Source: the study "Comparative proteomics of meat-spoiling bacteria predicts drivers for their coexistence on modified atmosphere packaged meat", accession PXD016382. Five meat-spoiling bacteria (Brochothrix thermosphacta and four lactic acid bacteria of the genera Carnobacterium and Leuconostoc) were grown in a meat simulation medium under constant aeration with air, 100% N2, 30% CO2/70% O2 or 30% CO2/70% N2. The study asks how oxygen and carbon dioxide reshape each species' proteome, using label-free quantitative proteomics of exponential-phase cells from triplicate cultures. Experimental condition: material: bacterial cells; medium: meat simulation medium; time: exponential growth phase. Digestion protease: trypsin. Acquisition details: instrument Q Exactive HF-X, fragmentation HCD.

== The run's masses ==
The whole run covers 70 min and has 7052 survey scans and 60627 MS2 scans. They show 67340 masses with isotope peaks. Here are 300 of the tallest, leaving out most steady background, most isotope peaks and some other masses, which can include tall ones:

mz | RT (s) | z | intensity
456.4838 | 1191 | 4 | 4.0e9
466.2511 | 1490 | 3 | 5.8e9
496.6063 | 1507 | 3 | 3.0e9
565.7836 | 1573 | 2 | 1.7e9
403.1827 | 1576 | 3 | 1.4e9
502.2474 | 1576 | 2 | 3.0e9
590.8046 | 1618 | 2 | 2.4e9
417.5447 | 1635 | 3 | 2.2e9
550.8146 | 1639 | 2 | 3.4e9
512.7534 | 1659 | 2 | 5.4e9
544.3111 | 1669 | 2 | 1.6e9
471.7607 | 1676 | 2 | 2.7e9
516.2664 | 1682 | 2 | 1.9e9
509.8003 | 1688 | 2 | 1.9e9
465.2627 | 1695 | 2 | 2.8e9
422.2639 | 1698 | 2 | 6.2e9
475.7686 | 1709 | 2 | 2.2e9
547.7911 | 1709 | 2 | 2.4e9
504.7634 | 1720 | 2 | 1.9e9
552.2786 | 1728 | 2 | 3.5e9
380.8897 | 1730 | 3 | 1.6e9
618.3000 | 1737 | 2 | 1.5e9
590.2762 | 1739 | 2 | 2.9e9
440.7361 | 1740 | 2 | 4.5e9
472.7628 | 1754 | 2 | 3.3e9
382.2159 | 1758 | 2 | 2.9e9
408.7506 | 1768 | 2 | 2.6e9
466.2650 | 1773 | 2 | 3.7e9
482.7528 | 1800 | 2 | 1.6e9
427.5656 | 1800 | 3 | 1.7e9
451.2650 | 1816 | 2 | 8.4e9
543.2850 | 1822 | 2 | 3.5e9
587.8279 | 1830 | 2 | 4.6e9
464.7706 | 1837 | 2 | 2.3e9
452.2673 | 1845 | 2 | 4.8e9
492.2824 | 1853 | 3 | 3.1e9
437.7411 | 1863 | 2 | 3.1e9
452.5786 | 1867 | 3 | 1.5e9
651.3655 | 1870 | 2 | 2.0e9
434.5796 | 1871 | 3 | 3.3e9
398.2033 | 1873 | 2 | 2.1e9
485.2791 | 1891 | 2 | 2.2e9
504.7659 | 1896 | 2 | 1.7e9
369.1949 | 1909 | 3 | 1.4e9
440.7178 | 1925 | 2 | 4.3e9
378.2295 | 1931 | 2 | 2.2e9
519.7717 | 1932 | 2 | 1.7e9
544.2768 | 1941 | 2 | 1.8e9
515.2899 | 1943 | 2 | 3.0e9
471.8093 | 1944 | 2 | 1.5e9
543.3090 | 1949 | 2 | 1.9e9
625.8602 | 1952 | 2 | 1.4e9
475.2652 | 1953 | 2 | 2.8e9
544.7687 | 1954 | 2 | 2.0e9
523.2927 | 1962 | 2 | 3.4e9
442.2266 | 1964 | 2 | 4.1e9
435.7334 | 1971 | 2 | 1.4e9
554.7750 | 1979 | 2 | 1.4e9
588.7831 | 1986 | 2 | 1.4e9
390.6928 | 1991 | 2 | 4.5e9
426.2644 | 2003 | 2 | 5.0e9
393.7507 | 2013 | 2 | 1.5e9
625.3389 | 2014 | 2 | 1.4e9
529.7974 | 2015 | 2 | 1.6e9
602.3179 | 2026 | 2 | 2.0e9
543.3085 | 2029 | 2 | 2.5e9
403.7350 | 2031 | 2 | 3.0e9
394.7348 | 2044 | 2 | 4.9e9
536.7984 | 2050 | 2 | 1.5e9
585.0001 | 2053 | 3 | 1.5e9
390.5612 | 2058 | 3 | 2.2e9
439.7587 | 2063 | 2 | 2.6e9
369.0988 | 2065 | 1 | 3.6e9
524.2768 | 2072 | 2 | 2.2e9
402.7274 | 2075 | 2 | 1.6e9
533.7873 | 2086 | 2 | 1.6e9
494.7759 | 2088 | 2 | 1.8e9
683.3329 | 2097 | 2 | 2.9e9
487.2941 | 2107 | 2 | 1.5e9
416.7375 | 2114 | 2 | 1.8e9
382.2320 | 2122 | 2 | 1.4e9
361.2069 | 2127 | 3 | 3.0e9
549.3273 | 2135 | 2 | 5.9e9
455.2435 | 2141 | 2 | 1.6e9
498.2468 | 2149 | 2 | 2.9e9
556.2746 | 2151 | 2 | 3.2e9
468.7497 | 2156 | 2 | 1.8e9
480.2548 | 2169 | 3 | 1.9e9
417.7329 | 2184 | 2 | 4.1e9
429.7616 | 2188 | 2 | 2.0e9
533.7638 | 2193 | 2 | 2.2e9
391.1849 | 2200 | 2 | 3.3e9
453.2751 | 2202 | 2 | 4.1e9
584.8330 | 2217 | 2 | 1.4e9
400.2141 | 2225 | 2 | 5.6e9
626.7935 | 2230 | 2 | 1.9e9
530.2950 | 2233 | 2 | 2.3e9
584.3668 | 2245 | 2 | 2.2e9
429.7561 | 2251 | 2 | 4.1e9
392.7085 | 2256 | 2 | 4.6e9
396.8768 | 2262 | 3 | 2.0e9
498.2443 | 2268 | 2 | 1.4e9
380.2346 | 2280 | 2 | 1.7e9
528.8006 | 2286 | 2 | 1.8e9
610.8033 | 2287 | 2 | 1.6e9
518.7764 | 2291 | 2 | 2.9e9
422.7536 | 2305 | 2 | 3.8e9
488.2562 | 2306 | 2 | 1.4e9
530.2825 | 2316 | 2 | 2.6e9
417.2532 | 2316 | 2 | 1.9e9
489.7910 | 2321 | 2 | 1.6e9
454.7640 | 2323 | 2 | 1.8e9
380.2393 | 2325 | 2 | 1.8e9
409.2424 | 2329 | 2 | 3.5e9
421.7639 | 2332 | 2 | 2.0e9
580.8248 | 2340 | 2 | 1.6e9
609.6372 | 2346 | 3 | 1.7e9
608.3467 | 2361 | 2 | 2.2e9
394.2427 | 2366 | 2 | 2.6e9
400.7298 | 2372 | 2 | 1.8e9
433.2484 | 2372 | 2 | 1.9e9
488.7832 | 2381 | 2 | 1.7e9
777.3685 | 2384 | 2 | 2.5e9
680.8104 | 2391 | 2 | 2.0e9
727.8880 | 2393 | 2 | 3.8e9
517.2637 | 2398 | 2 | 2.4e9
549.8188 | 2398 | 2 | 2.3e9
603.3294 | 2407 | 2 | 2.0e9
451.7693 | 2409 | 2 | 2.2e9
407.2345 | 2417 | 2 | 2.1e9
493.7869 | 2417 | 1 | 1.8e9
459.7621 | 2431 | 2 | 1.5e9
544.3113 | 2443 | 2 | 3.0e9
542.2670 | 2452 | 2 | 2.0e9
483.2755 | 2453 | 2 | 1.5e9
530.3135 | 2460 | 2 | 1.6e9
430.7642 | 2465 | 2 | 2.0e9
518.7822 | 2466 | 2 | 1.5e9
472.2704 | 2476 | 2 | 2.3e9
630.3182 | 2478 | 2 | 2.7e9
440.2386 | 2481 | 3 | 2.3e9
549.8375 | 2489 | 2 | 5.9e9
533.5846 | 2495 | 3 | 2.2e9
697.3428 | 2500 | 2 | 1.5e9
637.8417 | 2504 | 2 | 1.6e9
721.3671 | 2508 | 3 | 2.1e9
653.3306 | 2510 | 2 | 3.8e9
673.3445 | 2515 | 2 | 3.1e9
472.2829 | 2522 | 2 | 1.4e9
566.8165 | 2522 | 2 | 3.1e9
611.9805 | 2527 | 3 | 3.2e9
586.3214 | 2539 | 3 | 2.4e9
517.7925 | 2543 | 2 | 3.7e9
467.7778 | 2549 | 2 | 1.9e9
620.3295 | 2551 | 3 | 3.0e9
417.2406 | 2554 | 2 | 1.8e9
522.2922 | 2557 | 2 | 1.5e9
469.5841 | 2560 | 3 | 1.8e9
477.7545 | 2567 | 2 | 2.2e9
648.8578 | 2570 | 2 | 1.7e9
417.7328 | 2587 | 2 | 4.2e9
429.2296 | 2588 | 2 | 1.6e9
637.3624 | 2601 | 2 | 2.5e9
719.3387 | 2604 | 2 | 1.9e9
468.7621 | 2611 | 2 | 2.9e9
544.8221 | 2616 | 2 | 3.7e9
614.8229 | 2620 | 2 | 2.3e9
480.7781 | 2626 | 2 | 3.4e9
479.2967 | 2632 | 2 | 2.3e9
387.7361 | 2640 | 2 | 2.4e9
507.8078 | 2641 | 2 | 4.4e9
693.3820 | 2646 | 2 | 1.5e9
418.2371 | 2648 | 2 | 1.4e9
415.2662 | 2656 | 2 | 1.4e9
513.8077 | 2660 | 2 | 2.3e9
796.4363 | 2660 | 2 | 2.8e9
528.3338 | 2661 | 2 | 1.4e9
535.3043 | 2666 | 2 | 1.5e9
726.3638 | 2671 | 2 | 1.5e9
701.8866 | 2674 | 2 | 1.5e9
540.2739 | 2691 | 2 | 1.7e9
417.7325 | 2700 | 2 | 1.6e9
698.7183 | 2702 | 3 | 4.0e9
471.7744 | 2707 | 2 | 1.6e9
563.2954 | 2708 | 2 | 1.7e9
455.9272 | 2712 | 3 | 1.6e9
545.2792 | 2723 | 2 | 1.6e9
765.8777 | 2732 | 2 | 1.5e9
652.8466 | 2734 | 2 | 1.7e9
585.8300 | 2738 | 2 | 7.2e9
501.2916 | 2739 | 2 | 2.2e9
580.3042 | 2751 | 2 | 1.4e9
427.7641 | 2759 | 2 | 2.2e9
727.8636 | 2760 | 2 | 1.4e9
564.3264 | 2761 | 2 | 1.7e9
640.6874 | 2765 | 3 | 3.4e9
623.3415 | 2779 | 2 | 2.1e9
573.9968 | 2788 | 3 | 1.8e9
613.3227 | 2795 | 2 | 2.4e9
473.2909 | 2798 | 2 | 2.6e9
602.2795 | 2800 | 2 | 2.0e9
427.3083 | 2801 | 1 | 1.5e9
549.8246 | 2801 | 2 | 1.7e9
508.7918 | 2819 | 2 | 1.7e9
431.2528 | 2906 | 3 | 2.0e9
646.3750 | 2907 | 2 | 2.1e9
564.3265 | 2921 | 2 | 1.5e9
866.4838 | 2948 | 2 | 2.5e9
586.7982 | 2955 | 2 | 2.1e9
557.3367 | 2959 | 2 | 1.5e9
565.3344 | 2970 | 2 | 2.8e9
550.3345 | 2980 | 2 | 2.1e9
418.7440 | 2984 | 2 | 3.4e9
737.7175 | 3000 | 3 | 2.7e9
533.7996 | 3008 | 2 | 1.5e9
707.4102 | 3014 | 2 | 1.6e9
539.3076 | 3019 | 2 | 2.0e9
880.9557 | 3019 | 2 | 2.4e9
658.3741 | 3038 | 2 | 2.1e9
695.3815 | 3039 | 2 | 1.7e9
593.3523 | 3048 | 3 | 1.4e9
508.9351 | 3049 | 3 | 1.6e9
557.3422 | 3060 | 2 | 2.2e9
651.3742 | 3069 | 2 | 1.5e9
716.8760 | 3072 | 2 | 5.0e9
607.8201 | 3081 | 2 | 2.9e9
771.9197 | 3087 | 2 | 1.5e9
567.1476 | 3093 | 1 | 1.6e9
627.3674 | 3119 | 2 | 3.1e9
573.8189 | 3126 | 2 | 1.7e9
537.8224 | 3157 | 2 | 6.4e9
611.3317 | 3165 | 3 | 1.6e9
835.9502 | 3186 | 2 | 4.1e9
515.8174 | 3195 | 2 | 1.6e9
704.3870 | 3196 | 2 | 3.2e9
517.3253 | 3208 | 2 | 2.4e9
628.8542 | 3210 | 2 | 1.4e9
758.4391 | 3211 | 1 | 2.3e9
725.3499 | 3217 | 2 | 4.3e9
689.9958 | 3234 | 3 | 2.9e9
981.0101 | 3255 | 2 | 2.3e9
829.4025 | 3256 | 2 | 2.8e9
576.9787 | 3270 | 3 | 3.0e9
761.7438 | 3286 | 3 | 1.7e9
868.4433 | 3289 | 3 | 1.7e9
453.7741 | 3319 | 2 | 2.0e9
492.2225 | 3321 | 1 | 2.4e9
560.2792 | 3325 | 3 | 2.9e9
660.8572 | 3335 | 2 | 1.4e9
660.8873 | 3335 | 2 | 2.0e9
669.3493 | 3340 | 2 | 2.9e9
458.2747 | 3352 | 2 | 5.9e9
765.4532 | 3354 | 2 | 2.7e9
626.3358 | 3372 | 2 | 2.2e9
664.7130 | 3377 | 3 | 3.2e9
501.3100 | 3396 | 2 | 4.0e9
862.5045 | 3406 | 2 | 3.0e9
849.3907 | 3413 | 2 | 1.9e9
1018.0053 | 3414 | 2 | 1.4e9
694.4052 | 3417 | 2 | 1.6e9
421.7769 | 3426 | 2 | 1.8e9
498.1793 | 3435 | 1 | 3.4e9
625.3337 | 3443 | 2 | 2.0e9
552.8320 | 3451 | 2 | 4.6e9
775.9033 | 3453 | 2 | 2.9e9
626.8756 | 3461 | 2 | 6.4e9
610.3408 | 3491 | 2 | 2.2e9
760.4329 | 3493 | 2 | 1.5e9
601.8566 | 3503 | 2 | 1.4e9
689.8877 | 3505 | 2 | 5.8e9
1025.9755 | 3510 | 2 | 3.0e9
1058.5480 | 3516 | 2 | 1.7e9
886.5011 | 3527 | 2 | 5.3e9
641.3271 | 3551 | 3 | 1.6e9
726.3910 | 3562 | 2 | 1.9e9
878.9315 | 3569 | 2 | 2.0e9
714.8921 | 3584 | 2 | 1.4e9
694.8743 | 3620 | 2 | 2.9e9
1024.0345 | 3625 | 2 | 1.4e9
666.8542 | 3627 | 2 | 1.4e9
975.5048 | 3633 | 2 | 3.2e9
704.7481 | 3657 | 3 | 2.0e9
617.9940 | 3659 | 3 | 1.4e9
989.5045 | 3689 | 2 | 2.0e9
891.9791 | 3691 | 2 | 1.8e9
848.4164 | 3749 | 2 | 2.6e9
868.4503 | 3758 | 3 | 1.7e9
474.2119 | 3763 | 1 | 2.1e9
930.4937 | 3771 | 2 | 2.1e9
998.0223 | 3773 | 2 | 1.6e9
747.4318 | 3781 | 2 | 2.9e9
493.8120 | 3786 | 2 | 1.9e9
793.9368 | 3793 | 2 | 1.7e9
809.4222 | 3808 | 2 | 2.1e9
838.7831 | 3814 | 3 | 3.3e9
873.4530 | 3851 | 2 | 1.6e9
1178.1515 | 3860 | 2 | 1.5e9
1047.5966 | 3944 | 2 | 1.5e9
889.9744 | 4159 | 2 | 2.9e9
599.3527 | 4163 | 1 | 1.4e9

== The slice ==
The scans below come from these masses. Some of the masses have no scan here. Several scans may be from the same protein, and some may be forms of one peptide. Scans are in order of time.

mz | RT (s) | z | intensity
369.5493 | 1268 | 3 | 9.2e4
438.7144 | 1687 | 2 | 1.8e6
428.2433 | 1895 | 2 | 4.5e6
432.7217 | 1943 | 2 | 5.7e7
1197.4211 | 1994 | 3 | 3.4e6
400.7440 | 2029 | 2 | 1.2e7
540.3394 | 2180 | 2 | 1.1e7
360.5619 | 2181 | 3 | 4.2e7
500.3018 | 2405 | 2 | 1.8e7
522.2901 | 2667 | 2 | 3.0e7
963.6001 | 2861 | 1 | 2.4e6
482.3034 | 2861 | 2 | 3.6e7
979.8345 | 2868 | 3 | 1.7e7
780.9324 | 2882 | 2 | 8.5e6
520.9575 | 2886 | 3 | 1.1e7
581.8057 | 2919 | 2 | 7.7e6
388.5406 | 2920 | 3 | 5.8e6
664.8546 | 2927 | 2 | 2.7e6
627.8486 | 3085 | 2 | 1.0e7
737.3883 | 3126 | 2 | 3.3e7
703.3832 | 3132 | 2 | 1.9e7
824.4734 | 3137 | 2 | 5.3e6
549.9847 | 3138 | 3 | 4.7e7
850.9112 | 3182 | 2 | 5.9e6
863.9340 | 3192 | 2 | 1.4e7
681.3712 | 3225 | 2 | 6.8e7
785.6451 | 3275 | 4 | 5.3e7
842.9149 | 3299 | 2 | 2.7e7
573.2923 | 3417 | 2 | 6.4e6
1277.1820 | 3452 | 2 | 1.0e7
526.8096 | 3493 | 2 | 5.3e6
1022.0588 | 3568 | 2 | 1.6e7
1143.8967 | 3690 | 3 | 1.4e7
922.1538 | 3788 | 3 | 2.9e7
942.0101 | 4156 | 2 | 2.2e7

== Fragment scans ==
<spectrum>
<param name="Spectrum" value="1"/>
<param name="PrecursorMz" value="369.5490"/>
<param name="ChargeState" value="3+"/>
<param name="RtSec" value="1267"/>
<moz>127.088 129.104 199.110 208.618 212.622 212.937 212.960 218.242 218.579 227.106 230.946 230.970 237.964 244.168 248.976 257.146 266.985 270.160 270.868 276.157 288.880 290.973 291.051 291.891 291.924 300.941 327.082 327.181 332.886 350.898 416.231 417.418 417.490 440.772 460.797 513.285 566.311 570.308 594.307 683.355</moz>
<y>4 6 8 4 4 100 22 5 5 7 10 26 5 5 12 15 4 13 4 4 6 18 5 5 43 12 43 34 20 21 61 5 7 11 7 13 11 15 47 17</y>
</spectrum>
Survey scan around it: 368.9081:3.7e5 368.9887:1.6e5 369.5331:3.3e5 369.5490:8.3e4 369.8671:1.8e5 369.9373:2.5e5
Best hit: unknown

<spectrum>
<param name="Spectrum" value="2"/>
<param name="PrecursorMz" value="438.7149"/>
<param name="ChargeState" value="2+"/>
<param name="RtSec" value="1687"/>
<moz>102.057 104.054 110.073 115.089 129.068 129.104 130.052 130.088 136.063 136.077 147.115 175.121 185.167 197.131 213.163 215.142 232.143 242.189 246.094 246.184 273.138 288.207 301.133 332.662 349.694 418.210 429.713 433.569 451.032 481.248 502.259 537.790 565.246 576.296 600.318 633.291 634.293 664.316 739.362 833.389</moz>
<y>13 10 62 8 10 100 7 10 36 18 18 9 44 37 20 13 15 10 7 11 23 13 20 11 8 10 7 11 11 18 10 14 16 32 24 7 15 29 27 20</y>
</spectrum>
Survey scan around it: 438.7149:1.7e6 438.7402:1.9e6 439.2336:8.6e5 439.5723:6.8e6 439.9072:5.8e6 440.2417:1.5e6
Best hit: HYTGWGR
Conf.: good, 90%
Fragment annotation: 110.073: imm. H | 136.077: imm. Y | 175.121: y(1)+ | 232.143: y(2)+ | 273.138: a(2)+ | 301.133: b(2)+ | 429.713: precursor-H2O++ | 576.296: y(5)+ | 739.362: y(6)+

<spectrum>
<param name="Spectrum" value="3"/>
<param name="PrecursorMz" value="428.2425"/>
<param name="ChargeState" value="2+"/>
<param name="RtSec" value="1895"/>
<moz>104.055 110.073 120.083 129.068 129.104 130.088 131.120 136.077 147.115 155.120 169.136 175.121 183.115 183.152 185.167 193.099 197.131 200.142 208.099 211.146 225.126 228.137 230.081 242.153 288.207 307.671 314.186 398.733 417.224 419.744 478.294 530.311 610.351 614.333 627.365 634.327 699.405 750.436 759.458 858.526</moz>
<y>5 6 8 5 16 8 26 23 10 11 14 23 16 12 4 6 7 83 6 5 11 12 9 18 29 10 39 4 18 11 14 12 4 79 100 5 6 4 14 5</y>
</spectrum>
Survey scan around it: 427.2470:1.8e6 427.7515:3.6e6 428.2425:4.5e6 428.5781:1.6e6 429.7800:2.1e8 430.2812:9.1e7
Best hit: LQPNDLR
Conf.: good, 90%
Fragment annotation: 175.121: y(1)+ | 225.126: b(2)-NH3+ | 242.153: b(2)+ | 288.207: y(2)+ | 307.671: y(5)++ | 614.333: y(5)+

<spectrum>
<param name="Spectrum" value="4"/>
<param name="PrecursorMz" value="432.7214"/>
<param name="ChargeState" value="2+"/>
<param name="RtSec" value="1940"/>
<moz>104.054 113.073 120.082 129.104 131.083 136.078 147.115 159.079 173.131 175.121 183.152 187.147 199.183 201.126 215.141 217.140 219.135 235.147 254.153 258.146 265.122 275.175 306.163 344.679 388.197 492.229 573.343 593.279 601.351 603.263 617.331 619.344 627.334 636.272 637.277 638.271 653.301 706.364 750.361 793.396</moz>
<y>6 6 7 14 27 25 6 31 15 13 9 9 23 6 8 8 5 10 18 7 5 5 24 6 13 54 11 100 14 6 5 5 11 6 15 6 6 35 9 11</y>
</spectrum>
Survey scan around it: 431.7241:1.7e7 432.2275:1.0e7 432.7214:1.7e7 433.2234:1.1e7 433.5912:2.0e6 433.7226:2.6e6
Best hit: ASLTGEMR
Conf.: firm, 99%
Fragment annotation: 104.054: imm. M | 131.083: a(2)+ | 159.079: b(2)+ | 173.131: internal-SL-CO | 175.121: y(1)+ | 187.147: internal-LT-CO | 201.126: internal-SL | 215.141: internal-LT | 254.153: b(3)-H2O+ | 306.163: y(2)+ | 344.679: y(6)-H2O++ | 388.197: y(7)-H2O++ | 492.229: y(4)+ | 593.279: y(5)+ | 706.364: y(6)+ | 793.396: y(7)+

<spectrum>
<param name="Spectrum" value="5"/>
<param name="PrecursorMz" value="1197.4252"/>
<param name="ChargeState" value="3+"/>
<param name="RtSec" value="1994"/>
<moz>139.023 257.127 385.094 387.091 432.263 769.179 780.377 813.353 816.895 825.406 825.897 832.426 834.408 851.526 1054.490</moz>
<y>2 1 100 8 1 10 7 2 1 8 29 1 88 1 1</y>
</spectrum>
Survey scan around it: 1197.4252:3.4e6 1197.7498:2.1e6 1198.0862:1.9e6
Best hit: no peptide assigned

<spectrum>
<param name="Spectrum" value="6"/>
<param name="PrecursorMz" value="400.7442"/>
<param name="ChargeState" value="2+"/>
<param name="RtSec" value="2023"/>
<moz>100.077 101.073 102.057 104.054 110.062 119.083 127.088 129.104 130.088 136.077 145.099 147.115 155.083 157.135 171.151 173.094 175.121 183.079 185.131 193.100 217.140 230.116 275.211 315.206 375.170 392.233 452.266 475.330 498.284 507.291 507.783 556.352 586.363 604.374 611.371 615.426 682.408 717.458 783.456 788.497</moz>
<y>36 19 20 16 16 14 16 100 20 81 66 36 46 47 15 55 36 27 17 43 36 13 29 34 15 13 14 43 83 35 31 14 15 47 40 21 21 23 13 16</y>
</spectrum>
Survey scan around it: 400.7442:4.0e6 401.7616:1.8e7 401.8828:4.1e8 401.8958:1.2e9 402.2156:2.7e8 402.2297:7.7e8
Best hit: MIIQPAK
Conf.: speculative, 35%
Fragment annotation: 104.054: imm. M | 129.104: y(1)-H2O+ | 130.088: y(1)-NH3+ | 147.115: y(1)+ | 217.140: a(2)+ | 315.206: y(3)+ | 392.233: precursor-NH3++ | 556.352: y(5)+

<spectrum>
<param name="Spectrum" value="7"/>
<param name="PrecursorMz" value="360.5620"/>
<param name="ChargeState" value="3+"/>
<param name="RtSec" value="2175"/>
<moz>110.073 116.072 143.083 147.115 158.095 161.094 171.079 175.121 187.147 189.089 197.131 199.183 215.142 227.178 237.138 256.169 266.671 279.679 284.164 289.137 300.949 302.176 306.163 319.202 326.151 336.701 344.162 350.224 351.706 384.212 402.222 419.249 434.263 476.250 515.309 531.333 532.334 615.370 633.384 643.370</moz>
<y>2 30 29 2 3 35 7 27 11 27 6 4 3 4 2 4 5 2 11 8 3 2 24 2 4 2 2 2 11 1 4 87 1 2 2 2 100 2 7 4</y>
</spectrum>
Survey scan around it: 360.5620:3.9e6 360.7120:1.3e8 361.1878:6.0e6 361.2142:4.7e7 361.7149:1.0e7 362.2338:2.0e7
Best hit: IVHLGQIATK
Conf.: good, 90%
Fragment annotation: 110.073: imm. H | 116.072: y(2)-NH3++ | 147.115: y(1)+ | 302.176: y(3)-NH3+ | 319.202: y(3)+ | 350.224: b(3)+ | 434.263: y(8)++

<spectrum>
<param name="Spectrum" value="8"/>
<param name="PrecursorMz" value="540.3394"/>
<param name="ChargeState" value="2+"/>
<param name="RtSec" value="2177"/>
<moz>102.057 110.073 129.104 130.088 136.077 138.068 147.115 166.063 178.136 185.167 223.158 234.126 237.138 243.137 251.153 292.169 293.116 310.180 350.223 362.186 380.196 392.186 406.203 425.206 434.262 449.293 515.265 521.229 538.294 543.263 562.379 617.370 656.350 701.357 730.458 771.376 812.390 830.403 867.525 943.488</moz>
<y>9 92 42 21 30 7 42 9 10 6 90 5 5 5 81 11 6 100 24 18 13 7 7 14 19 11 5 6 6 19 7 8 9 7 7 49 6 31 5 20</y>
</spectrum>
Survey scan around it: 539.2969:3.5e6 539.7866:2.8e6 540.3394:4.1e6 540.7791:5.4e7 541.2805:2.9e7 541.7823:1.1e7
The same neutral mass as scan 7, in a different charge state and at about the same time. The peaks in common include that scan's b(3)+, y(1)+ and y(8)++.
Best hit: IVHLGQIATK
Conf.: good, 90%
Fragment annotation: 110.073: imm. H | 129.104: y(1)-H2O+ | 130.088: y(1)-NH3+ | 147.115: y(1)+ | 185.167: a(2)+ | 350.223: b(3)+ | 434.262: y(8)++ | 617.370: y(6)+ | 730.458: y(7)+

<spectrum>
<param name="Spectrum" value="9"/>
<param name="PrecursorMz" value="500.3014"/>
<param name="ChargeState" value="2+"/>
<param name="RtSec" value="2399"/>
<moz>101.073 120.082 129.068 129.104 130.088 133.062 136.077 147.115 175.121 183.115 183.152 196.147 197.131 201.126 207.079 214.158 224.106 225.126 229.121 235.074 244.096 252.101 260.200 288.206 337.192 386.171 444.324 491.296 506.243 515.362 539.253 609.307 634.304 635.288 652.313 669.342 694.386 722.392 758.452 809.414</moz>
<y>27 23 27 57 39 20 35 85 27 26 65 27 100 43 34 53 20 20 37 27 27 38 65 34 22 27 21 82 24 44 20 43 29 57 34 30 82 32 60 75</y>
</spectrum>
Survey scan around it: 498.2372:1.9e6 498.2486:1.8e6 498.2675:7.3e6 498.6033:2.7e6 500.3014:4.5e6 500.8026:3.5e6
Best hit: QIDQAAILK
Conf.: firm, 99%
Fragment annotation: 101.073: a(1)+ | 129.104: y(1)-H2O+ | 130.088: y(1)-NH3+ | 147.115: y(1)+ | 214.158: a(2)+ | 225.126: b(2)-NH3+ | 260.200: y(2)+ | 386.171: internal-DQAA | 444.324: y(4)+ | 491.296: precursor-H2O++ | 515.362: y(5)+ | 539.253: b(5)-NH3+ | 609.307: b(6)-H2O+ | 722.392: b(7)-H2O+ | 758.452: y(7)+

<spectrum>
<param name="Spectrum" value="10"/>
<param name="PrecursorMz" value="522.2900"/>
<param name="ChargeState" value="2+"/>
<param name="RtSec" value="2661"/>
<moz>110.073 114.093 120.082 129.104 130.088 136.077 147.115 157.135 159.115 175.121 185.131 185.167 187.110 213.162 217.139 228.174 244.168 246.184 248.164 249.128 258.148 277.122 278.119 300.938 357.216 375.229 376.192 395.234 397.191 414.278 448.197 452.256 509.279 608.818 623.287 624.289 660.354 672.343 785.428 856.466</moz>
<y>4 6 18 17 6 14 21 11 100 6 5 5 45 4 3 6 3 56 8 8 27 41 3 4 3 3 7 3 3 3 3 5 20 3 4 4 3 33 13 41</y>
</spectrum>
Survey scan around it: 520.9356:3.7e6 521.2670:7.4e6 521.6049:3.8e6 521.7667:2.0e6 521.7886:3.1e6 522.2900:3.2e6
Best hit: SVALYGGFTK selected as M+1
Conf.: firm, 99%
Fragment annotation: 120.082: imm. F | 129.104: y(1)-H2O+ | 130.088: y(1)-NH3+ | 136.077: imm. Y | 147.115: y(1)+ | 157.135: internal-AL-CO | 159.115: a(2)+ | 185.131: internal-AL | 187.110: b(2)+ | 248.164: y(2)+ | 249.128: internal-FT | 258.148: b(3)+ | 278.119: internal-YGG | 395.234: y(3)+ | 452.256: y(4)+ | 509.279: y(5)+ | 672.343: y(6)+ | 785.428: y(7)+ | 856.466: y(8)+

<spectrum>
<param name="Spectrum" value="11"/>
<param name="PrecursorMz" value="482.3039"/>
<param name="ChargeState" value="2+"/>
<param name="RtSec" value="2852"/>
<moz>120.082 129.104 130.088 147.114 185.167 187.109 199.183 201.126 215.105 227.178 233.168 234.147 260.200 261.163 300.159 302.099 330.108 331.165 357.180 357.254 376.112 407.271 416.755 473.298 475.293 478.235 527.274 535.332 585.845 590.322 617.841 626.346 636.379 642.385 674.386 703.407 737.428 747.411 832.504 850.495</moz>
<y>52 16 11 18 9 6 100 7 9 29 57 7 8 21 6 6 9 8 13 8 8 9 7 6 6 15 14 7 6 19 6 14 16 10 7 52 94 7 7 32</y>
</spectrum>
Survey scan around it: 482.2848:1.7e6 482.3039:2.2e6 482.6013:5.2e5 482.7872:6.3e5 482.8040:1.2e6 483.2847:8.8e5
Best hit: LLTTQFIK
Conf.: firm, 99%
Fragment annotation: 120.082: imm. F | 129.104: y(1)-H2O+ | 130.088: y(1)-NH3+ | 147.114: y(1)+ | 199.183: a(2)+ | 227.178: b(2)+ | 233.168: internal-FI-CO | 260.200: y(2)+ | 261.163: internal-FI | 331.165: internal-TTQ | 407.271: y(3)+ | 416.755: y(7)-H2O++ | 473.298: precursor-H2O++ | 478.235: internal-TTQF | 535.332: y(4)+ | 636.379: y(5)+ | 737.428: y(6)+ | 832.504: y(7)-H2O+

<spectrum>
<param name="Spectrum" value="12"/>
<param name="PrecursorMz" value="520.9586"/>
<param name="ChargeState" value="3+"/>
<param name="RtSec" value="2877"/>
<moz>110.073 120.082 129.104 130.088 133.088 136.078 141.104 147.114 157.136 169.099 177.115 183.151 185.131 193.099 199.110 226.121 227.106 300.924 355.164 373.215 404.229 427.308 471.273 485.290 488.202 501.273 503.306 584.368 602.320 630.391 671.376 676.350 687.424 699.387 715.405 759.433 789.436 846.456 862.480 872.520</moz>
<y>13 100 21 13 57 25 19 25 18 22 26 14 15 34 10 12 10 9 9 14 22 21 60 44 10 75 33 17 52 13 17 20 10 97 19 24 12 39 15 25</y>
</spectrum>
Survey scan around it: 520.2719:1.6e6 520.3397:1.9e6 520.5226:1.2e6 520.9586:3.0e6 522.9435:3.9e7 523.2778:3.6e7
Best hit: RLSNLDFLTPQEK
Conf.: firm, 99%
Fragment annotation: 120.082: imm. F | 129.104: y(1)-H2O+ | 130.088: y(1)-NH3+ | 147.114: y(1)+ | 199.110: internal-TP | 226.121: internal-PQ | 355.164: internal-PQE | 471.273: b(4)+ | 501.273: y(4)+ | 602.320: y(5)+ | 699.387: b(6)+ | 715.405: y(6)+ | 846.456: b(7)+ | 862.480: y(7)+

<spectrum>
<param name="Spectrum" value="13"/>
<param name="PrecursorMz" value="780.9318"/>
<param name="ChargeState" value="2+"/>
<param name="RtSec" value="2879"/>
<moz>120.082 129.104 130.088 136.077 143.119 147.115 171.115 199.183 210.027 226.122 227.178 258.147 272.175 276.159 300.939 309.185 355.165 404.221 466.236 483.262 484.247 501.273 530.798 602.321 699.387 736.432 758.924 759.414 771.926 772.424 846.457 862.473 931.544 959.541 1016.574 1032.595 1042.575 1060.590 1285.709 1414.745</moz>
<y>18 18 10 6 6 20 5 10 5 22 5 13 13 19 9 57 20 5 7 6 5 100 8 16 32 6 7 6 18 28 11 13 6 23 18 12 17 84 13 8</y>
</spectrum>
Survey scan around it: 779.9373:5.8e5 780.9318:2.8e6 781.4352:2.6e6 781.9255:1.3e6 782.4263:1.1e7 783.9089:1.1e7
Same neutral mass as scan 12, in a different charge state and at about the same time. The peaks in common include scan 12's b(6)+, b(7)+, y(1)+, y(4)+, y(5)+ and y(7)+.
Best hit: RLSNLDFLTPQEK
Conf.: firm, 99%
Fragment annotation: 120.082: imm. F | 129.104: y(1)-H2O+ | 130.088: y(1)-NH3+ | 147.115: y(1)+ | 226.122: internal-PQ | 258.147: y(2)-H2O+ | 276.159: y(2)+ | 355.165: internal-PQE | 404.221: y(3)+ | 483.262: y(4)-H2O+ | 484.247: y(4)-NH3+ | 501.273: y(4)+ | 530.798: b(9)++ | 602.321: y(5)+ | 699.387: b(6)+ | 771.926: precursor-H2O++ | 772.424: precursor-NH3++ | 846.457: b(7)+ | 862.473: y(7)+ | 931.544: a(8)+ | 959.541: b(8)+ | 1032.595: a(9)+ | 1042.575: b(9)-H2O+ | 1060.590: b(9)+ | 1285.709: b(11)+ | 1414.745: b(12)+

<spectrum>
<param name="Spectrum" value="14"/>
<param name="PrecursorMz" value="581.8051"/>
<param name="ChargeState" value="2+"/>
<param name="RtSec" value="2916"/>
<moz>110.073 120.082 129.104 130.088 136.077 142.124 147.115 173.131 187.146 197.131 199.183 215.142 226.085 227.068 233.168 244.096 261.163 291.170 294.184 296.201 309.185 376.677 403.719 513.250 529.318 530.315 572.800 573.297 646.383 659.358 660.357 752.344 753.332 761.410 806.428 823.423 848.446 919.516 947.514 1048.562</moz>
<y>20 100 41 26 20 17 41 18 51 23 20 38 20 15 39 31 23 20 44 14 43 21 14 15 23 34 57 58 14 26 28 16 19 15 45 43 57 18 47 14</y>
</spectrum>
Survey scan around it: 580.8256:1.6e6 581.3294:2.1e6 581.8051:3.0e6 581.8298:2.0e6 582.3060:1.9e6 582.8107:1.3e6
Best hit: QDIFEHVFK
Conf.: firm, 99%
Fragment annotation: 110.073: imm. H | 120.082: imm. F | 129.104: y(1)-H2O+ | 130.088: y(1)-NH3+ | 147.115: y(1)+ | 226.085: b(2)-H2O+ | 227.068: b(2)-NH3+ | 233.168: internal-IF-CO | 244.096: b(2)+ | 261.163: internal-IF | 294.184: y(2)+ | 376.677: b(6)-H2O++ | 403.719: y(6)++ | 513.250: internal-FEHV | 530.315: y(4)+ | 572.800: precursor-H2O++ | 573.297: precursor-NH3++ | 659.358: y(5)+ | 752.344: b(6)-H2O+ | 753.332: b(6)-NH3+ | 806.428: y(6)+ | 919.516: y(7)+
Probable second peptide in the scan: LTVSDLELSGK (2+), giving 215.142: b(2)+ | 291.170: y(3)+ | 646.383: y(6)+ | 761.410: y(7)+ | 848.446: y(8)+ | 947.514: y(9)+ | 1048.562: y(10)+

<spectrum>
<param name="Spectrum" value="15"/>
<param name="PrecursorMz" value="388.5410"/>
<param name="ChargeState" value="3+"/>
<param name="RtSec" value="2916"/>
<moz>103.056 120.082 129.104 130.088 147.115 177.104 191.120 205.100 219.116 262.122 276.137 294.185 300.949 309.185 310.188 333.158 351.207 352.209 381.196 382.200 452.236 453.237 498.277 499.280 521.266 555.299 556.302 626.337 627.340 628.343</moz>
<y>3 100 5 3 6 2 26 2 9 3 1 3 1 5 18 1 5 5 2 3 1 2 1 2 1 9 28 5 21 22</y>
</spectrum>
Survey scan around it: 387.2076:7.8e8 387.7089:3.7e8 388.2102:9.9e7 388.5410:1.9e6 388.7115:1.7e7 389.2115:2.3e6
Best hit: no reliable match

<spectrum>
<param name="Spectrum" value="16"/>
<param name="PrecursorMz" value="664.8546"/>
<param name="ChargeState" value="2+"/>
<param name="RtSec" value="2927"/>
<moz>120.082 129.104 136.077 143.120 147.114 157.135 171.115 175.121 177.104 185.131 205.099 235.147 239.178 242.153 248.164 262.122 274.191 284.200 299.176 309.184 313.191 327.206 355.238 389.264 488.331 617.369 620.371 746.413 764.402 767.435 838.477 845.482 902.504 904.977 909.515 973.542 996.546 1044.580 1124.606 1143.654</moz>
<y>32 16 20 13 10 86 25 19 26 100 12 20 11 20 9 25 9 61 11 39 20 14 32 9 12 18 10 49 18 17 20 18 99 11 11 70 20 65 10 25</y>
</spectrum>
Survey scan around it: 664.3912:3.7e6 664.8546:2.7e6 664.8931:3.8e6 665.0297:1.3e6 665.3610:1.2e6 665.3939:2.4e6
Best hit: GFGASAAFATSITK
Conf.: firm, 99%
Fragment annotation: 120.082: imm. F | 129.104: y(1)-H2O+ | 147.114: y(1)+ | 177.104: a(2)+ | 205.099: b(2)+ | 248.164: y(2)+ | 262.122: b(3)+ | 620.371: y(6)+ | 767.435: y(7)+ | 838.477: y(8)+ | 909.515: y(9)+ | 996.546: y(10)+ | 1124.606: y(12)+
Probable second peptide in the scan: AIVAAGVEEVTIR (2+), giving 175.121: y(1)+ | 185.131: b(2)+ | 284.200: b(3)+ | 355.238: b(4)+ | 617.369: y(5)+ | 746.413: y(6)+ | 845.482: y(7)+ | 902.504: y(8)+ | 973.542: y(9)+ | 1044.580: y(10)+ | 1143.654: y(11)+

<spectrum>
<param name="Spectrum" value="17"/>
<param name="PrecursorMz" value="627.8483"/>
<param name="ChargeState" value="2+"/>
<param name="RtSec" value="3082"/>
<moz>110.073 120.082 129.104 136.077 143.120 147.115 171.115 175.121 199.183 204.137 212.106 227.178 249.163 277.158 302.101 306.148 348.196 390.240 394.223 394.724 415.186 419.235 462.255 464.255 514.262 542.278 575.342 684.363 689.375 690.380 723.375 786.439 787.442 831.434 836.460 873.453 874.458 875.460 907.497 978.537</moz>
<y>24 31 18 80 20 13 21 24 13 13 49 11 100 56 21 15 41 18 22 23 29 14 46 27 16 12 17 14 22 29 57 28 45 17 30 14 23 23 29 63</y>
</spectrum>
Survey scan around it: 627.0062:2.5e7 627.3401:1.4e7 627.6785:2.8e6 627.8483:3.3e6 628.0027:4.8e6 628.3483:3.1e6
Best hit: LYAALGFESVGK
Conf.: firm, 99%
Fragment annotation: 120.082: imm. F | 129.104: y(1)-H2O+ | 136.077: imm. Y | 147.115: y(1)+ | 204.137: y(2)+ | 249.163: a(2)+ | 277.158: b(2)+ | 306.148: internal-YAA | 348.196: b(3)+ | 390.240: y(4)+ | 419.235: b(4)+ | 723.375: y(7)+ | 836.460: y(8)+ | 907.497: y(9)+ | 978.537: y(10)+
Probable second peptide in the scan: VAAYHFTTLSPNIGMVR (3+), giving 171.115: b(2)+ | 175.121: y(1)+ | 462.255: y(4)+ | 542.278: b(5)+ | 575.342: y(5)+ | 786.439: y(7)+

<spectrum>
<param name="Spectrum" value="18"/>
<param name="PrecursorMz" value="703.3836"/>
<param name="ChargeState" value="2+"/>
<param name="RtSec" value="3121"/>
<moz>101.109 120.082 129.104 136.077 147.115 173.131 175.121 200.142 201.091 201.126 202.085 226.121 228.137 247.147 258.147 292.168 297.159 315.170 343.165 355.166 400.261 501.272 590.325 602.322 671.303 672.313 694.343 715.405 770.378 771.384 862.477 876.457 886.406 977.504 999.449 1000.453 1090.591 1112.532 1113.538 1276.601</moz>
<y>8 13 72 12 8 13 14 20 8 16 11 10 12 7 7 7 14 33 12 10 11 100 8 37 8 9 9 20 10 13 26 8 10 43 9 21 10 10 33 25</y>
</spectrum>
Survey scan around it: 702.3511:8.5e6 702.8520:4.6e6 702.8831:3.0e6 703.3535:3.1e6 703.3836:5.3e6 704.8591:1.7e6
Best hit: LSNLDFLTPQEK selected as M+1
Conf.: firm, 99%
Fragment annotation: 101.109: imm. K | 120.082: imm. F | 129.104: y(1)-H2O+ | 147.115: y(1)+ | 173.131: a(2)+ | 200.142: internal-NL-CO | 201.126: b(2)+ | 202.085: internal-SN | 226.121: internal-PQ | 228.137: internal-NL | 258.147: y(2)-H2O+ | 297.159: b(3)-H2O+ | 315.170: b(3)+ | 343.165: internal-NLD | 355.166: internal-PQE | 501.272: y(4)+ | 602.322: y(5)+ | 715.405: y(6)+ | 862.477: y(7)+ | 977.504: y(8)+ | 1090.591: y(9)+

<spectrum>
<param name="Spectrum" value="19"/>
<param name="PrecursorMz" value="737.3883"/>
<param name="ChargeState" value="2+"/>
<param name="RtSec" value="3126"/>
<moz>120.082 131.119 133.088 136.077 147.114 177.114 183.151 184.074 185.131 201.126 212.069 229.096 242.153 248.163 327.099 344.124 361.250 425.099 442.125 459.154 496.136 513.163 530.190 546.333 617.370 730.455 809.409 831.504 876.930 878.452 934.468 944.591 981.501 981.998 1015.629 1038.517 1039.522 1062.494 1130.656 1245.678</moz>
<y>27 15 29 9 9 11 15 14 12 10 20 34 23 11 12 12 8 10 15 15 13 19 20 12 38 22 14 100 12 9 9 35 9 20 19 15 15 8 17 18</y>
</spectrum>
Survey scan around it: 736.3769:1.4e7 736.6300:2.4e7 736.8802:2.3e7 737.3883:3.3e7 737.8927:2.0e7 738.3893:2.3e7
Best hit: NNDDAITIANALTK
Conf.: firm, 99%
Fragment annotation: 147.114: y(1)+ | 185.131: internal-AI | 212.069: b(2)-NH3+ | 229.096: b(2)+ | 248.163: y(2)+ | 327.099: b(3)-NH3+ | 344.124: b(3)+ | 361.250: y(3)+ | 442.125: b(4)-NH3+ | 459.154: b(4)+ | 513.163: b(5)-NH3+ | 530.190: b(5)+ | 546.333: y(5)+ | 617.370: y(6)+ | 730.455: y(7)+ | 831.504: y(8)+ | 944.591: y(9)+ | 1015.629: y(10)+ | 1130.656: y(11)+ | 1245.678: y(12)+

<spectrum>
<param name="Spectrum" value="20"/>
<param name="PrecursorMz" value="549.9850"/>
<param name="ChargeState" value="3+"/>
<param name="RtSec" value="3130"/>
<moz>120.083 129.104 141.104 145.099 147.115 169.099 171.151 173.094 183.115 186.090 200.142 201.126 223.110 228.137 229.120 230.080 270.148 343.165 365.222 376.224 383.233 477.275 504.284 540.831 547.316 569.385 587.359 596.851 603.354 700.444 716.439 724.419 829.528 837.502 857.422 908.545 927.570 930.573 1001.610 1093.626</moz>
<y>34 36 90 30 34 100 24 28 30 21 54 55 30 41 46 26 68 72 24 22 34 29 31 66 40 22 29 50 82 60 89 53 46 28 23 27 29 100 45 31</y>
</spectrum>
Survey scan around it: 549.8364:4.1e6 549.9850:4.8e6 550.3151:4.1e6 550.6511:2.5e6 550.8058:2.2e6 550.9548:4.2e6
Best hit: LDNLVNAAIHAGALGAK
Conf.: firm, 99%
Fragment annotation: 129.104: y(1)-H2O+ | 147.115: y(1)+ | 200.142: y(2)-H2O+ | 201.126: a(2)+ | 229.120: b(2)+ | 343.165: b(3)+ | 547.316: y(12)++ | 587.359: y(7)+ | 596.851: y(13)++ | 724.419: y(8)+ | 837.502: y(9)+ | 908.545: y(10)+ | 1093.626: y(12)+

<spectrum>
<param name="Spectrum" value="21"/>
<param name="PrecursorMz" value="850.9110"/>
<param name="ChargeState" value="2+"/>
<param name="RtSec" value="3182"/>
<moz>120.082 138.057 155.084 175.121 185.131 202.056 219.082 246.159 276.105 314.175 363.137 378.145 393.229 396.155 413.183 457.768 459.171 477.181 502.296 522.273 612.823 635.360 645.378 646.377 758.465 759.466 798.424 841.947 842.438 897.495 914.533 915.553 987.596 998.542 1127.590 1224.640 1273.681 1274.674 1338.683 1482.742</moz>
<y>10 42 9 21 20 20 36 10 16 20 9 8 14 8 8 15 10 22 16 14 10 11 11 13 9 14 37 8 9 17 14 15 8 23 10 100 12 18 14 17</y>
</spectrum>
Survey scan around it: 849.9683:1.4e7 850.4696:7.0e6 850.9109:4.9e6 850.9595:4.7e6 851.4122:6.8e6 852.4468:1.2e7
Best hit: AM[Oxidation]GSNPETVYLEFAR
Conf.: firm, 99%
Fragment annotation: 120.082: imm. F | 155.084: b(2)-CH4SO+ | 175.121: y(1)+ | 219.082: b(2)+ | 246.159: y(2)+ | 276.105: b(3)+ | 363.137: b(4)+ | 393.229: y(3)+ | 413.183: b(5)-CH4SO+ | 459.171: b(5)-H2O+ | 477.181: b(5)+ | 522.273: y(4)+ | 612.823: y(10)++ | 635.360: y(5)+ | 798.424: y(6)+ | 897.495: y(7)+ | 998.542: y(8)+ | 1127.590: y(9)+ | 1224.640: y(10)+ | 1338.683: y(11)+ | 1482.742: y(13)+

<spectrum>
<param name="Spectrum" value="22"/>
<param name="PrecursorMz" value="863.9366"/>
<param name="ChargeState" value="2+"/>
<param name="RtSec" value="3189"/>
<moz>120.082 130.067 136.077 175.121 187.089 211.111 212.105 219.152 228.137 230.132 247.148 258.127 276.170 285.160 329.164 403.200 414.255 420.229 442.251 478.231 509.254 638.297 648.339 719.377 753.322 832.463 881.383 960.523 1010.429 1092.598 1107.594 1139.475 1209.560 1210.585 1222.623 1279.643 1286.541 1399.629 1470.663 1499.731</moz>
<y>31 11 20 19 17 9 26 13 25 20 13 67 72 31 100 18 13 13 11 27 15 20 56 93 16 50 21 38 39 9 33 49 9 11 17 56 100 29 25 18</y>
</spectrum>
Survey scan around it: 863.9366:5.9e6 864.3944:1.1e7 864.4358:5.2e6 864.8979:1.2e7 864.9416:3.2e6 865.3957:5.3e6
Best hit: LNGYGDFQIAGLSDTR
Conf.: firm, 99%
Fragment annotation: 120.082: imm. F | 136.077: imm. Y | 175.121: y(1)+ | 211.111: b(2)-NH3+ | 228.137: b(2)+ | 276.170: y(2)+ | 285.160: b(3)+ | 478.231: y(4)+ | 648.339: y(6)+ | 719.377: y(7)+ | 832.463: y(8)+ | 960.523: y(9)+ | 1107.594: y(10)+ | 1222.623: y(11)+ | 1279.643: y(12)+ | 1499.731: y(14)+

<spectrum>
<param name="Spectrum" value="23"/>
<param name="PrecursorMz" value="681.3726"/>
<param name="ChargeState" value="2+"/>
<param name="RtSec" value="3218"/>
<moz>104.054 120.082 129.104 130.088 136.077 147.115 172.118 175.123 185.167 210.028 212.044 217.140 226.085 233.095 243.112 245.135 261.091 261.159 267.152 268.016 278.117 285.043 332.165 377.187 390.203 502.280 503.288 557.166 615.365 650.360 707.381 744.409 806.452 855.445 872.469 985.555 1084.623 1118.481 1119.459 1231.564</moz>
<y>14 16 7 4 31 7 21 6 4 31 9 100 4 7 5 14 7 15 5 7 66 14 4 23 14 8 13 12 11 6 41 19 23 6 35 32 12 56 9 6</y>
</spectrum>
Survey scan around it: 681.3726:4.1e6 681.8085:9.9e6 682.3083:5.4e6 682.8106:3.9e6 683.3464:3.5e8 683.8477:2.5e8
Best hit: YNVLQELNNVR
Conf.: firm, 99%
Fragment annotation: 136.077: imm. Y | 175.123: y(1)+ | 261.091: b(2)-NH3+ | 278.117: b(2)+ | 377.187: b(3)+ | 502.280: y(4)+ | 615.365: y(5)+ | 744.409: y(6)+ | 855.445: y(7)-NH3+ | 872.469: y(7)+ | 985.555: y(8)+ | 1084.623: y(9)+

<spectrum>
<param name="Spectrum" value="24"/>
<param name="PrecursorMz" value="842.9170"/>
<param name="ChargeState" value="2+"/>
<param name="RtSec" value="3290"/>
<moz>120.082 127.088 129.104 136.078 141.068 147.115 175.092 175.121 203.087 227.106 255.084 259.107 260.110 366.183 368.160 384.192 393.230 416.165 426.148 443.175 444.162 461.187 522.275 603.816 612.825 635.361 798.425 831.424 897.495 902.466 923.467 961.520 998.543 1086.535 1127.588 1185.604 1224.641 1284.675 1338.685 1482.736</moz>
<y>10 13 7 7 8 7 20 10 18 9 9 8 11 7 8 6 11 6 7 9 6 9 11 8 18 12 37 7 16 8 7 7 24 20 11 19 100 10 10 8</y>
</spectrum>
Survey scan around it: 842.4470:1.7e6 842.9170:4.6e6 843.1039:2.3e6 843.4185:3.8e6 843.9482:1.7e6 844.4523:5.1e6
Compared with scan 21, this peptide measures about 15.99 Da lighter. The peaks in common include scan 21's y(6)+, y(7)+, y(8)+, y(9)+, y(10)+, y(10)++, y(11)+ and y(13)+. Moved by the same mass: scan 21's b(2)+ to 203.087, b(3)+ to 260.110, b(5)+ to 461.187.
Best hit: AMGSNPETVYLEFAR
Conf.: firm, 99%
Fragment annotation: 120.082: imm. F | 136.078: imm. Y | 175.092: a(2)+ | 175.121: y(1)+ | 203.087: b(2)+ | 227.106: internal-PE | 259.107: internal-GSN | 260.110: b(3)+ | 393.230: y(3)+ | 443.175: b(5)-H2O+ | 444.162: b(5)-NH3+ | 461.187: b(5)+ | 522.275: y(4)+ | 603.816: y(10)-H2O++ | 612.825: y(10)++ | 635.361: y(5)+ | 798.425: y(6)+ | 897.495: y(7)+ | 998.543: y(8)+ | 1127.588: y(9)+ | 1224.641: y(10)+ | 1338.685: y(11)+ | 1482.736: y(13)+
Probable second peptide in the scan: GSVSAVVYQQLDYTR (2+), giving 923.467: y(7)+ | 1086.535: y(8)+ | 1185.604: y(9)+ | 1284.675: y(10)+

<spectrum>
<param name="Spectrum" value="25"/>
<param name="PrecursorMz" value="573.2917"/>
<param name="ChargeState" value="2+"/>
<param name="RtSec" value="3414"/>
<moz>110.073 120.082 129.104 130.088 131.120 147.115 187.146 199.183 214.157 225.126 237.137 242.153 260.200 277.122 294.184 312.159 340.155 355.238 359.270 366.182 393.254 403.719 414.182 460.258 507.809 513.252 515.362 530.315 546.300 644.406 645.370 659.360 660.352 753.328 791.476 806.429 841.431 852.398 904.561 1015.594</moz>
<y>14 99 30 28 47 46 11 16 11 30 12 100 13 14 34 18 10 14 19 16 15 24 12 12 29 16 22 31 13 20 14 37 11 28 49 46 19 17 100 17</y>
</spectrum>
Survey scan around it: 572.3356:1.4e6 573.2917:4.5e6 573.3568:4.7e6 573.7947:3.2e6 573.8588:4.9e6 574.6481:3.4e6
Compared with scan 14, the neutral mass is about 17.03 Da lighter. Shared peaks include scan 14's y(1)+, y(2)+, y(4)+, y(5)+, y(6)+ and y(6)++.
Best hit: [Gln->pyro-Glu]-QDIFEHVFK
Conf.: firm, 99%
Fragment annotation: 110.073: imm. H | 120.082: imm. F | 129.104: y(1)-H2O+ | 130.088: y(1)-NH3+ | 147.115: y(1)+ | 237.137: internal-HV | 277.122: internal-FE | 294.184: y(2)+ | 312.159: a(3)+ | 340.155: b(3)+ | 366.182: internal-EHV | 393.254: y(3)+ | 403.719: y(6)++ | 414.182: internal-FEH | 460.258: y(7)++ | 513.252: internal-FEHV | 530.315: y(4)+ | 659.360: y(5)+ | 753.328: b(6)+ | 806.429: y(6)+ | 852.398: b(7)+

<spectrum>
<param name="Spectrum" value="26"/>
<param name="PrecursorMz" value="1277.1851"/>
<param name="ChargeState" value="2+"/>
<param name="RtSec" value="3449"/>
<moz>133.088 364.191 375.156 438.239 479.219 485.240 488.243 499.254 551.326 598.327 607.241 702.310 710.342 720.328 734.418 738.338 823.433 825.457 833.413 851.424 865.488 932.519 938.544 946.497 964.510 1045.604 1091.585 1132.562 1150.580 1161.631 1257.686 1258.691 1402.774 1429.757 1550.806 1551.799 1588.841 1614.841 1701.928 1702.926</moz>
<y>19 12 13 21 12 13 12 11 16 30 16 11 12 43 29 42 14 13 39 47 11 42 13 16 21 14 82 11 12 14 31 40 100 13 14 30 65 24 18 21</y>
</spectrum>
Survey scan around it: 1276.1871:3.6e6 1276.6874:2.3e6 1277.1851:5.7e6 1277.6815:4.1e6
Best hit: ITGTDSYLIGEPTLPENSLLYQK selected as M+1
Conf.: good, 90%
Fragment annotation: 364.191: internal-SYL | 375.156: internal-TGTD | 438.239: y(3)+ | 479.219: internal-DSYL | 488.243: b(5)+ | 551.326: y(4)+ | 710.342: a(7)+ | 720.328: b(7)-H2O+ | 734.418: y(6)-NH3+ | 738.338: b(7)+ | 823.433: a(8)+ | 833.413: b(8)-H2O+ | 851.424: b(8)+ | 865.488: y(7)+ | 946.497: b(9)-H2O+ | 964.510: b(9)+ | 1091.585: y(9)+ | 1132.562: b(11)-H2O+ | 1150.580: b(11)+ | 1402.774: y(12)+ | 1588.841: y(14)+ | 1701.928: y(15)+ | 1702.926: y(15)+ iso1

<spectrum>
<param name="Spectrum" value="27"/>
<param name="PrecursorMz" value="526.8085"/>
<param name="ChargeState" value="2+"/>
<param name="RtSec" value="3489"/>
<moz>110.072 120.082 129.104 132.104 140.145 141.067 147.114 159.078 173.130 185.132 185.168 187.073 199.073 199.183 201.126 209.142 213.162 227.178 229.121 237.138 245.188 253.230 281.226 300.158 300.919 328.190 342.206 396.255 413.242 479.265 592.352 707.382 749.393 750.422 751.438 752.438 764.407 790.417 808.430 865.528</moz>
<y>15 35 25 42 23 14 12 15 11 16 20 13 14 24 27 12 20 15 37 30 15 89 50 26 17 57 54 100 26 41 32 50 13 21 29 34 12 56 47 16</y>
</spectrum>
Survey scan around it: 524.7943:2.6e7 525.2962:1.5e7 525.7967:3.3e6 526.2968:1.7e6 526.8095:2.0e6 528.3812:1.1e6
Best hit: HVLEIDTLI
Conf.: firm, 99%
Fragment annotation: 110.072: imm. H | 132.104: y(1)+ | 209.142: a(2)+ | 227.178: y(2)-H2O+ | 237.138: b(2)+ | 245.188: y(2)+ | 342.206: internal-VLE | 479.265: b(4)+ | 592.352: b(5)+ | 707.382: b(6)+ | 790.417: b(7)-H2O+ | 808.430: b(7)+

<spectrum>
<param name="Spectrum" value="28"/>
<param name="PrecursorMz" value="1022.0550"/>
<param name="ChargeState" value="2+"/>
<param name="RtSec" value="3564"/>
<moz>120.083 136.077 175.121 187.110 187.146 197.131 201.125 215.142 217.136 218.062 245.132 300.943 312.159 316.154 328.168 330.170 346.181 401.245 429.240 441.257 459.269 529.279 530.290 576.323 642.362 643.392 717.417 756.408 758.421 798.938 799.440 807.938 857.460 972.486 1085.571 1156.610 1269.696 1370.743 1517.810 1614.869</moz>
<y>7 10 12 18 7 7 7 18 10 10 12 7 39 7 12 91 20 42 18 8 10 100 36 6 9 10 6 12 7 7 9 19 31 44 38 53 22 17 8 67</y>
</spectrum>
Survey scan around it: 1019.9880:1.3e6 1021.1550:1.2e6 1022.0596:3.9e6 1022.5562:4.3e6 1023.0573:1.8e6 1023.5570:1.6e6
Best hit: LTDVPFTLAIDTNIPQER
Conf.: firm, 99%
Fragment annotation: 120.083: imm. F | 175.121: y(1)+ | 187.146: a(2)+ | 197.131: b(2)-H2O+ | 215.142: b(2)+ | 217.136: internal-PF-CO | 245.132: internal-PF | 312.159: b(3)-H2O+ | 316.154: internal-TDV | 328.168: internal-PFT-H2O | 330.170: b(3)+ | 346.181: internal-PFT | 401.245: a(4)+ | 429.240: b(4)+ | 459.269: internal-PFTL | 529.279: y(4)+ | 642.362: y(5)+ | 643.392: internal-PFTLAI | 756.408: y(6)+ | 798.938: y(14)-H2O++ | 799.440: y(14)-H2O++ iso1 | 807.938: y(14)++ | 857.460: y(7)+ | 972.486: y(8)+ | 1085.571: y(9)+ | 1156.610: y(10)+ | 1269.696: y(11)+ | 1370.743: y(12)+ | 1517.810: y(13)+ | 1614.869: y(14)+

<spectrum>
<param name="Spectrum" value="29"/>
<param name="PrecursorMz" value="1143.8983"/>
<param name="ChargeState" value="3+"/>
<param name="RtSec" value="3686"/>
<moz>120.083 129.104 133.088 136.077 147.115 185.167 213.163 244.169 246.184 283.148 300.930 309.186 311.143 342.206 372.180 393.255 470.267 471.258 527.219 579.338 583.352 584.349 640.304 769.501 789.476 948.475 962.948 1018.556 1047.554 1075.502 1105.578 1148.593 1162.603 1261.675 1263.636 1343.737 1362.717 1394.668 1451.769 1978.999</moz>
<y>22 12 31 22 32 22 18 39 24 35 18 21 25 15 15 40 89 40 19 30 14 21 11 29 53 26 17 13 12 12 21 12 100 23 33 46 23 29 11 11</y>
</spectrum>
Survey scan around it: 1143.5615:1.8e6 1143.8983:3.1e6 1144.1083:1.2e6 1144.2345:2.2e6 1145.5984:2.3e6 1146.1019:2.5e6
Best hit: YFTDIEETISHGSASGLDAATVGSNDPIWFVK selected as M+2
Conf.: good, 90%
Fragment annotation: 120.083: imm. F | 129.104: y(1)-H2O+ | 136.077: imm. Y | 147.115: y(1)+ | 246.184: y(2)+ | 283.148: a(2)+ | 311.143: b(2)+ | 372.180: internal-IEE | 393.255: y(3)+ | 527.219: b(4)+ | 579.338: y(4)+ | 640.304: b(5)+ | 789.476: y(6)+ | 1018.556: y(8)+ | 1105.578: y(9)+ | 1162.603: y(10)+ | 1261.675: y(11)+ | 1362.717: y(12)+

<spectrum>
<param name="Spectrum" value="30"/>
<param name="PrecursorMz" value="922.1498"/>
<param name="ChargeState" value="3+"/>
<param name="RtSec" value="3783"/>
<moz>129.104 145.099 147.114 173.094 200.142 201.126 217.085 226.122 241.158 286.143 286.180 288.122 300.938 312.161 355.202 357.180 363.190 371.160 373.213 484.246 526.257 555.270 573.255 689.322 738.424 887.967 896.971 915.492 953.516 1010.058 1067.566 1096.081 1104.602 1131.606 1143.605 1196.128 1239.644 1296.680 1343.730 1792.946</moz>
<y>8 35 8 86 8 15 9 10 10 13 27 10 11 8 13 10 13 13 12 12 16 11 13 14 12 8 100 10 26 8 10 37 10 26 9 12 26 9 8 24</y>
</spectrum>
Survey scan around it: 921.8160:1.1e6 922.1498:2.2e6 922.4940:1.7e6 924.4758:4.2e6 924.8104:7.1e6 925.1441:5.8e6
Best hit: TALSEAGDIIPQSHSIIDLLYYTDK selected as M+1
Conf.: firm, 99%
Fragment annotation: 129.104: y(1)-H2O+ | 145.099: a(2)+ | 147.114: y(1)+ | 173.094: b(2)+ | 201.126: internal-LS | 217.085: internal-SE | 226.122: internal-PQ | 286.143: internal-GDI | 286.180: b(3)+ | 288.122: internal-SEA | 355.202: b(4)-H2O+ | 357.180: internal-AGDI | 363.190: y(3)+ | 373.213: b(4)+ | 484.246: b(5)-H2O+ | 526.257: y(4)+ | 689.322: y(5)+ | 887.967: y(15)-H2O++ | 896.971: y(15)++ | 915.492: y(7)+ | 953.516: y(16)++ | 1010.058: y(17)++ | 1067.566: y(18)++ | 1096.081: y(19)++ | 1131.606: y(20)++ | 1143.605: y(9)+ | 1196.128: y(21)++ | 1239.644: y(22)++ | 1343.730: y(11)+ | 1792.946: y(15)+

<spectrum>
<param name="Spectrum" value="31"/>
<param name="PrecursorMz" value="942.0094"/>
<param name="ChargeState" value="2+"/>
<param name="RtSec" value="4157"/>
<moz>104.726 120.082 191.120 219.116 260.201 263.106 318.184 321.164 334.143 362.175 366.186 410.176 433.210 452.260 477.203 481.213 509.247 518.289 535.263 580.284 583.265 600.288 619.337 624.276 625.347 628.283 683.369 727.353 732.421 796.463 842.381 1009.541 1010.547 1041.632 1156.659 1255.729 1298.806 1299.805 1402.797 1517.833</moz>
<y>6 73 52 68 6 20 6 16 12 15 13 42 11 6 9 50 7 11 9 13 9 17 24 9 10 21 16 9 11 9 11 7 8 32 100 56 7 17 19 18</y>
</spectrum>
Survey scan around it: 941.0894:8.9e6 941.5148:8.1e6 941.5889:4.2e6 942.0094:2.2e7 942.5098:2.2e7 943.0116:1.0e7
Best hit: AFFDFVDVPLLTEELK
Conf.: firm, 99%
Fragment annotation: 120.082: imm. F | 191.120: a(2)+ | 219.116: b(2)+ | 260.201: y(2)+ | 263.106: internal-FD | 362.175: internal-DFV | 366.186: b(3)+ | 410.176: internal-FFD | 477.203: internal-DFVD | 481.213: b(4)+ | 509.247: internal-FDFV | 518.289: y(4)+ | 600.288: a(5)+ | 619.337: y(5)+ | 628.283: b(5)+ | 683.369: internal-PLLTEE | 727.353: b(6)+ | 732.421: y(6)+ | 842.381: b(7)+ | 1041.632: y(9)+ | 1156.659: y(10)+ | 1255.729: y(11)+ | 1402.797: y(12)+ | 1517.833: y(13)+

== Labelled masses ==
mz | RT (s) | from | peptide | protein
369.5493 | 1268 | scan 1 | unassigned | -
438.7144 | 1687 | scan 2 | HYTGWGR | cas9
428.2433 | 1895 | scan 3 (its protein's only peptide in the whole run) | LQPNDLR | Uncharacterized protein (A0AB35FXS3) (rests on one peptide)
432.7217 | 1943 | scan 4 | ASLTGEMR | cas9
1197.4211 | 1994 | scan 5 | unassigned | -
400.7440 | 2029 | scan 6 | MIIQPAK (only a guess) | GNAT family N-acetyltransferase (A0AB35FZP5), if the peptide is right
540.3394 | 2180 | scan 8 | IVHLGQIATK | mvk
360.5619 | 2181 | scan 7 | IVHLGQIATK | mvk
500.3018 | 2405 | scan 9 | QIDQAAILK | GNAT family N-acetyltransferase (A0AB35FZP5)
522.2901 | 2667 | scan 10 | SVALYGGFTK selected as M+1 | cas9
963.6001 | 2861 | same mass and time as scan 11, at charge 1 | LLTTQFIK | cas9
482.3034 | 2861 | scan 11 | LLTTQFIK | cas9
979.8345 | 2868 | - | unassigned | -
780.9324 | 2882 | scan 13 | RLSNLDFLTPQEK | cas9
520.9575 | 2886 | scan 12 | RLSNLDFLTPQEK | cas9
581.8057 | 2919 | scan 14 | QDIFEHVFK | cas9
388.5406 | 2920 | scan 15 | unassigned | -
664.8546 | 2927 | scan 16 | GFGASAAFATSITK | mvk
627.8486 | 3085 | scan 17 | LYAALGFESVGK | GNAT family N-acetyltransferase (A0AB35FZP5)
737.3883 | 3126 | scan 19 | NNDDAITIANALTK | mvk
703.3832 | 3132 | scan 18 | LSNLDFLTPQEK selected as M+1 | cas9
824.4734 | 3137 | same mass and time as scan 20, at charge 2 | LDNLVNAAIHAGALGAK | mvk
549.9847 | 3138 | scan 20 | LDNLVNAAIHAGALGAK | mvk
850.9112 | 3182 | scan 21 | AM[Oxidation]GSNPETVYLEFAR | cas9
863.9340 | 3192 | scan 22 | LNGYGDFQIAGLSDTR | cas9
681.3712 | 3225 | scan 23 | YNVLQELNNVR | cas9
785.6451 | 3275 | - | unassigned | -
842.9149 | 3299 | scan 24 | AMGSNPETVYLEFAR | cas9
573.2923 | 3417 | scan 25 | [Gln->pyro-Glu]-QDIFEHVFK | cas9
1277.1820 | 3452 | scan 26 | ITGTDSYLIGEPTLPENSLLYQK selected as M+1 | cas9
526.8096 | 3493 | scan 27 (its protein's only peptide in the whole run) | HVLEIDTLI | Phospholipid phosphatase (A0AB35G0T9) (rests on one peptide)
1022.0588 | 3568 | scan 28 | LTDVPFTLAIDTNIPQER | mvk
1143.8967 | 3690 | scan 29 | YFTDIEETISHGSASGLDAATVGSNDPIWFVK selected as M+2 | mvk
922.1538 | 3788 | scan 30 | TALSEAGDIIPQSHSIIDLLYYTDK selected as M+1 | cas9
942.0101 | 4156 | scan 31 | AFFDFVDVPLLTEELK | mvk

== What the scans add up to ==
- Scans 2, 4, 10, 11, 12, 13, 14, 18, 21, 22, 23, 24, 25, 26 and 30: 12 peptides of CRISPR-associated endonuclease Cas9 (cas9, A0A9Q3SXR2). These scans cover residues 517-550, 563-571, 587-602, 652-664, 671-677, 682-714, 774-788, 975-982 and 1133-1142 of its 1355 residues.
- Scans 7, 8, 16, 19, 20, 28, 29 and 31: 7 peptides of Mevalonate kinase (mvk, A0AB35G0V3). These scans cover residues 84-163, 211-220, 254-270 and 286-299 of its 310 residues.
- Scans 9 and 17: 2 peptides of GNAT family N-acetyltransferase (KII88_06290, A0AB35FZP5). These scans cover residues 8-16 and 163-174 of its 189 residues. Scan 6 may belong here too.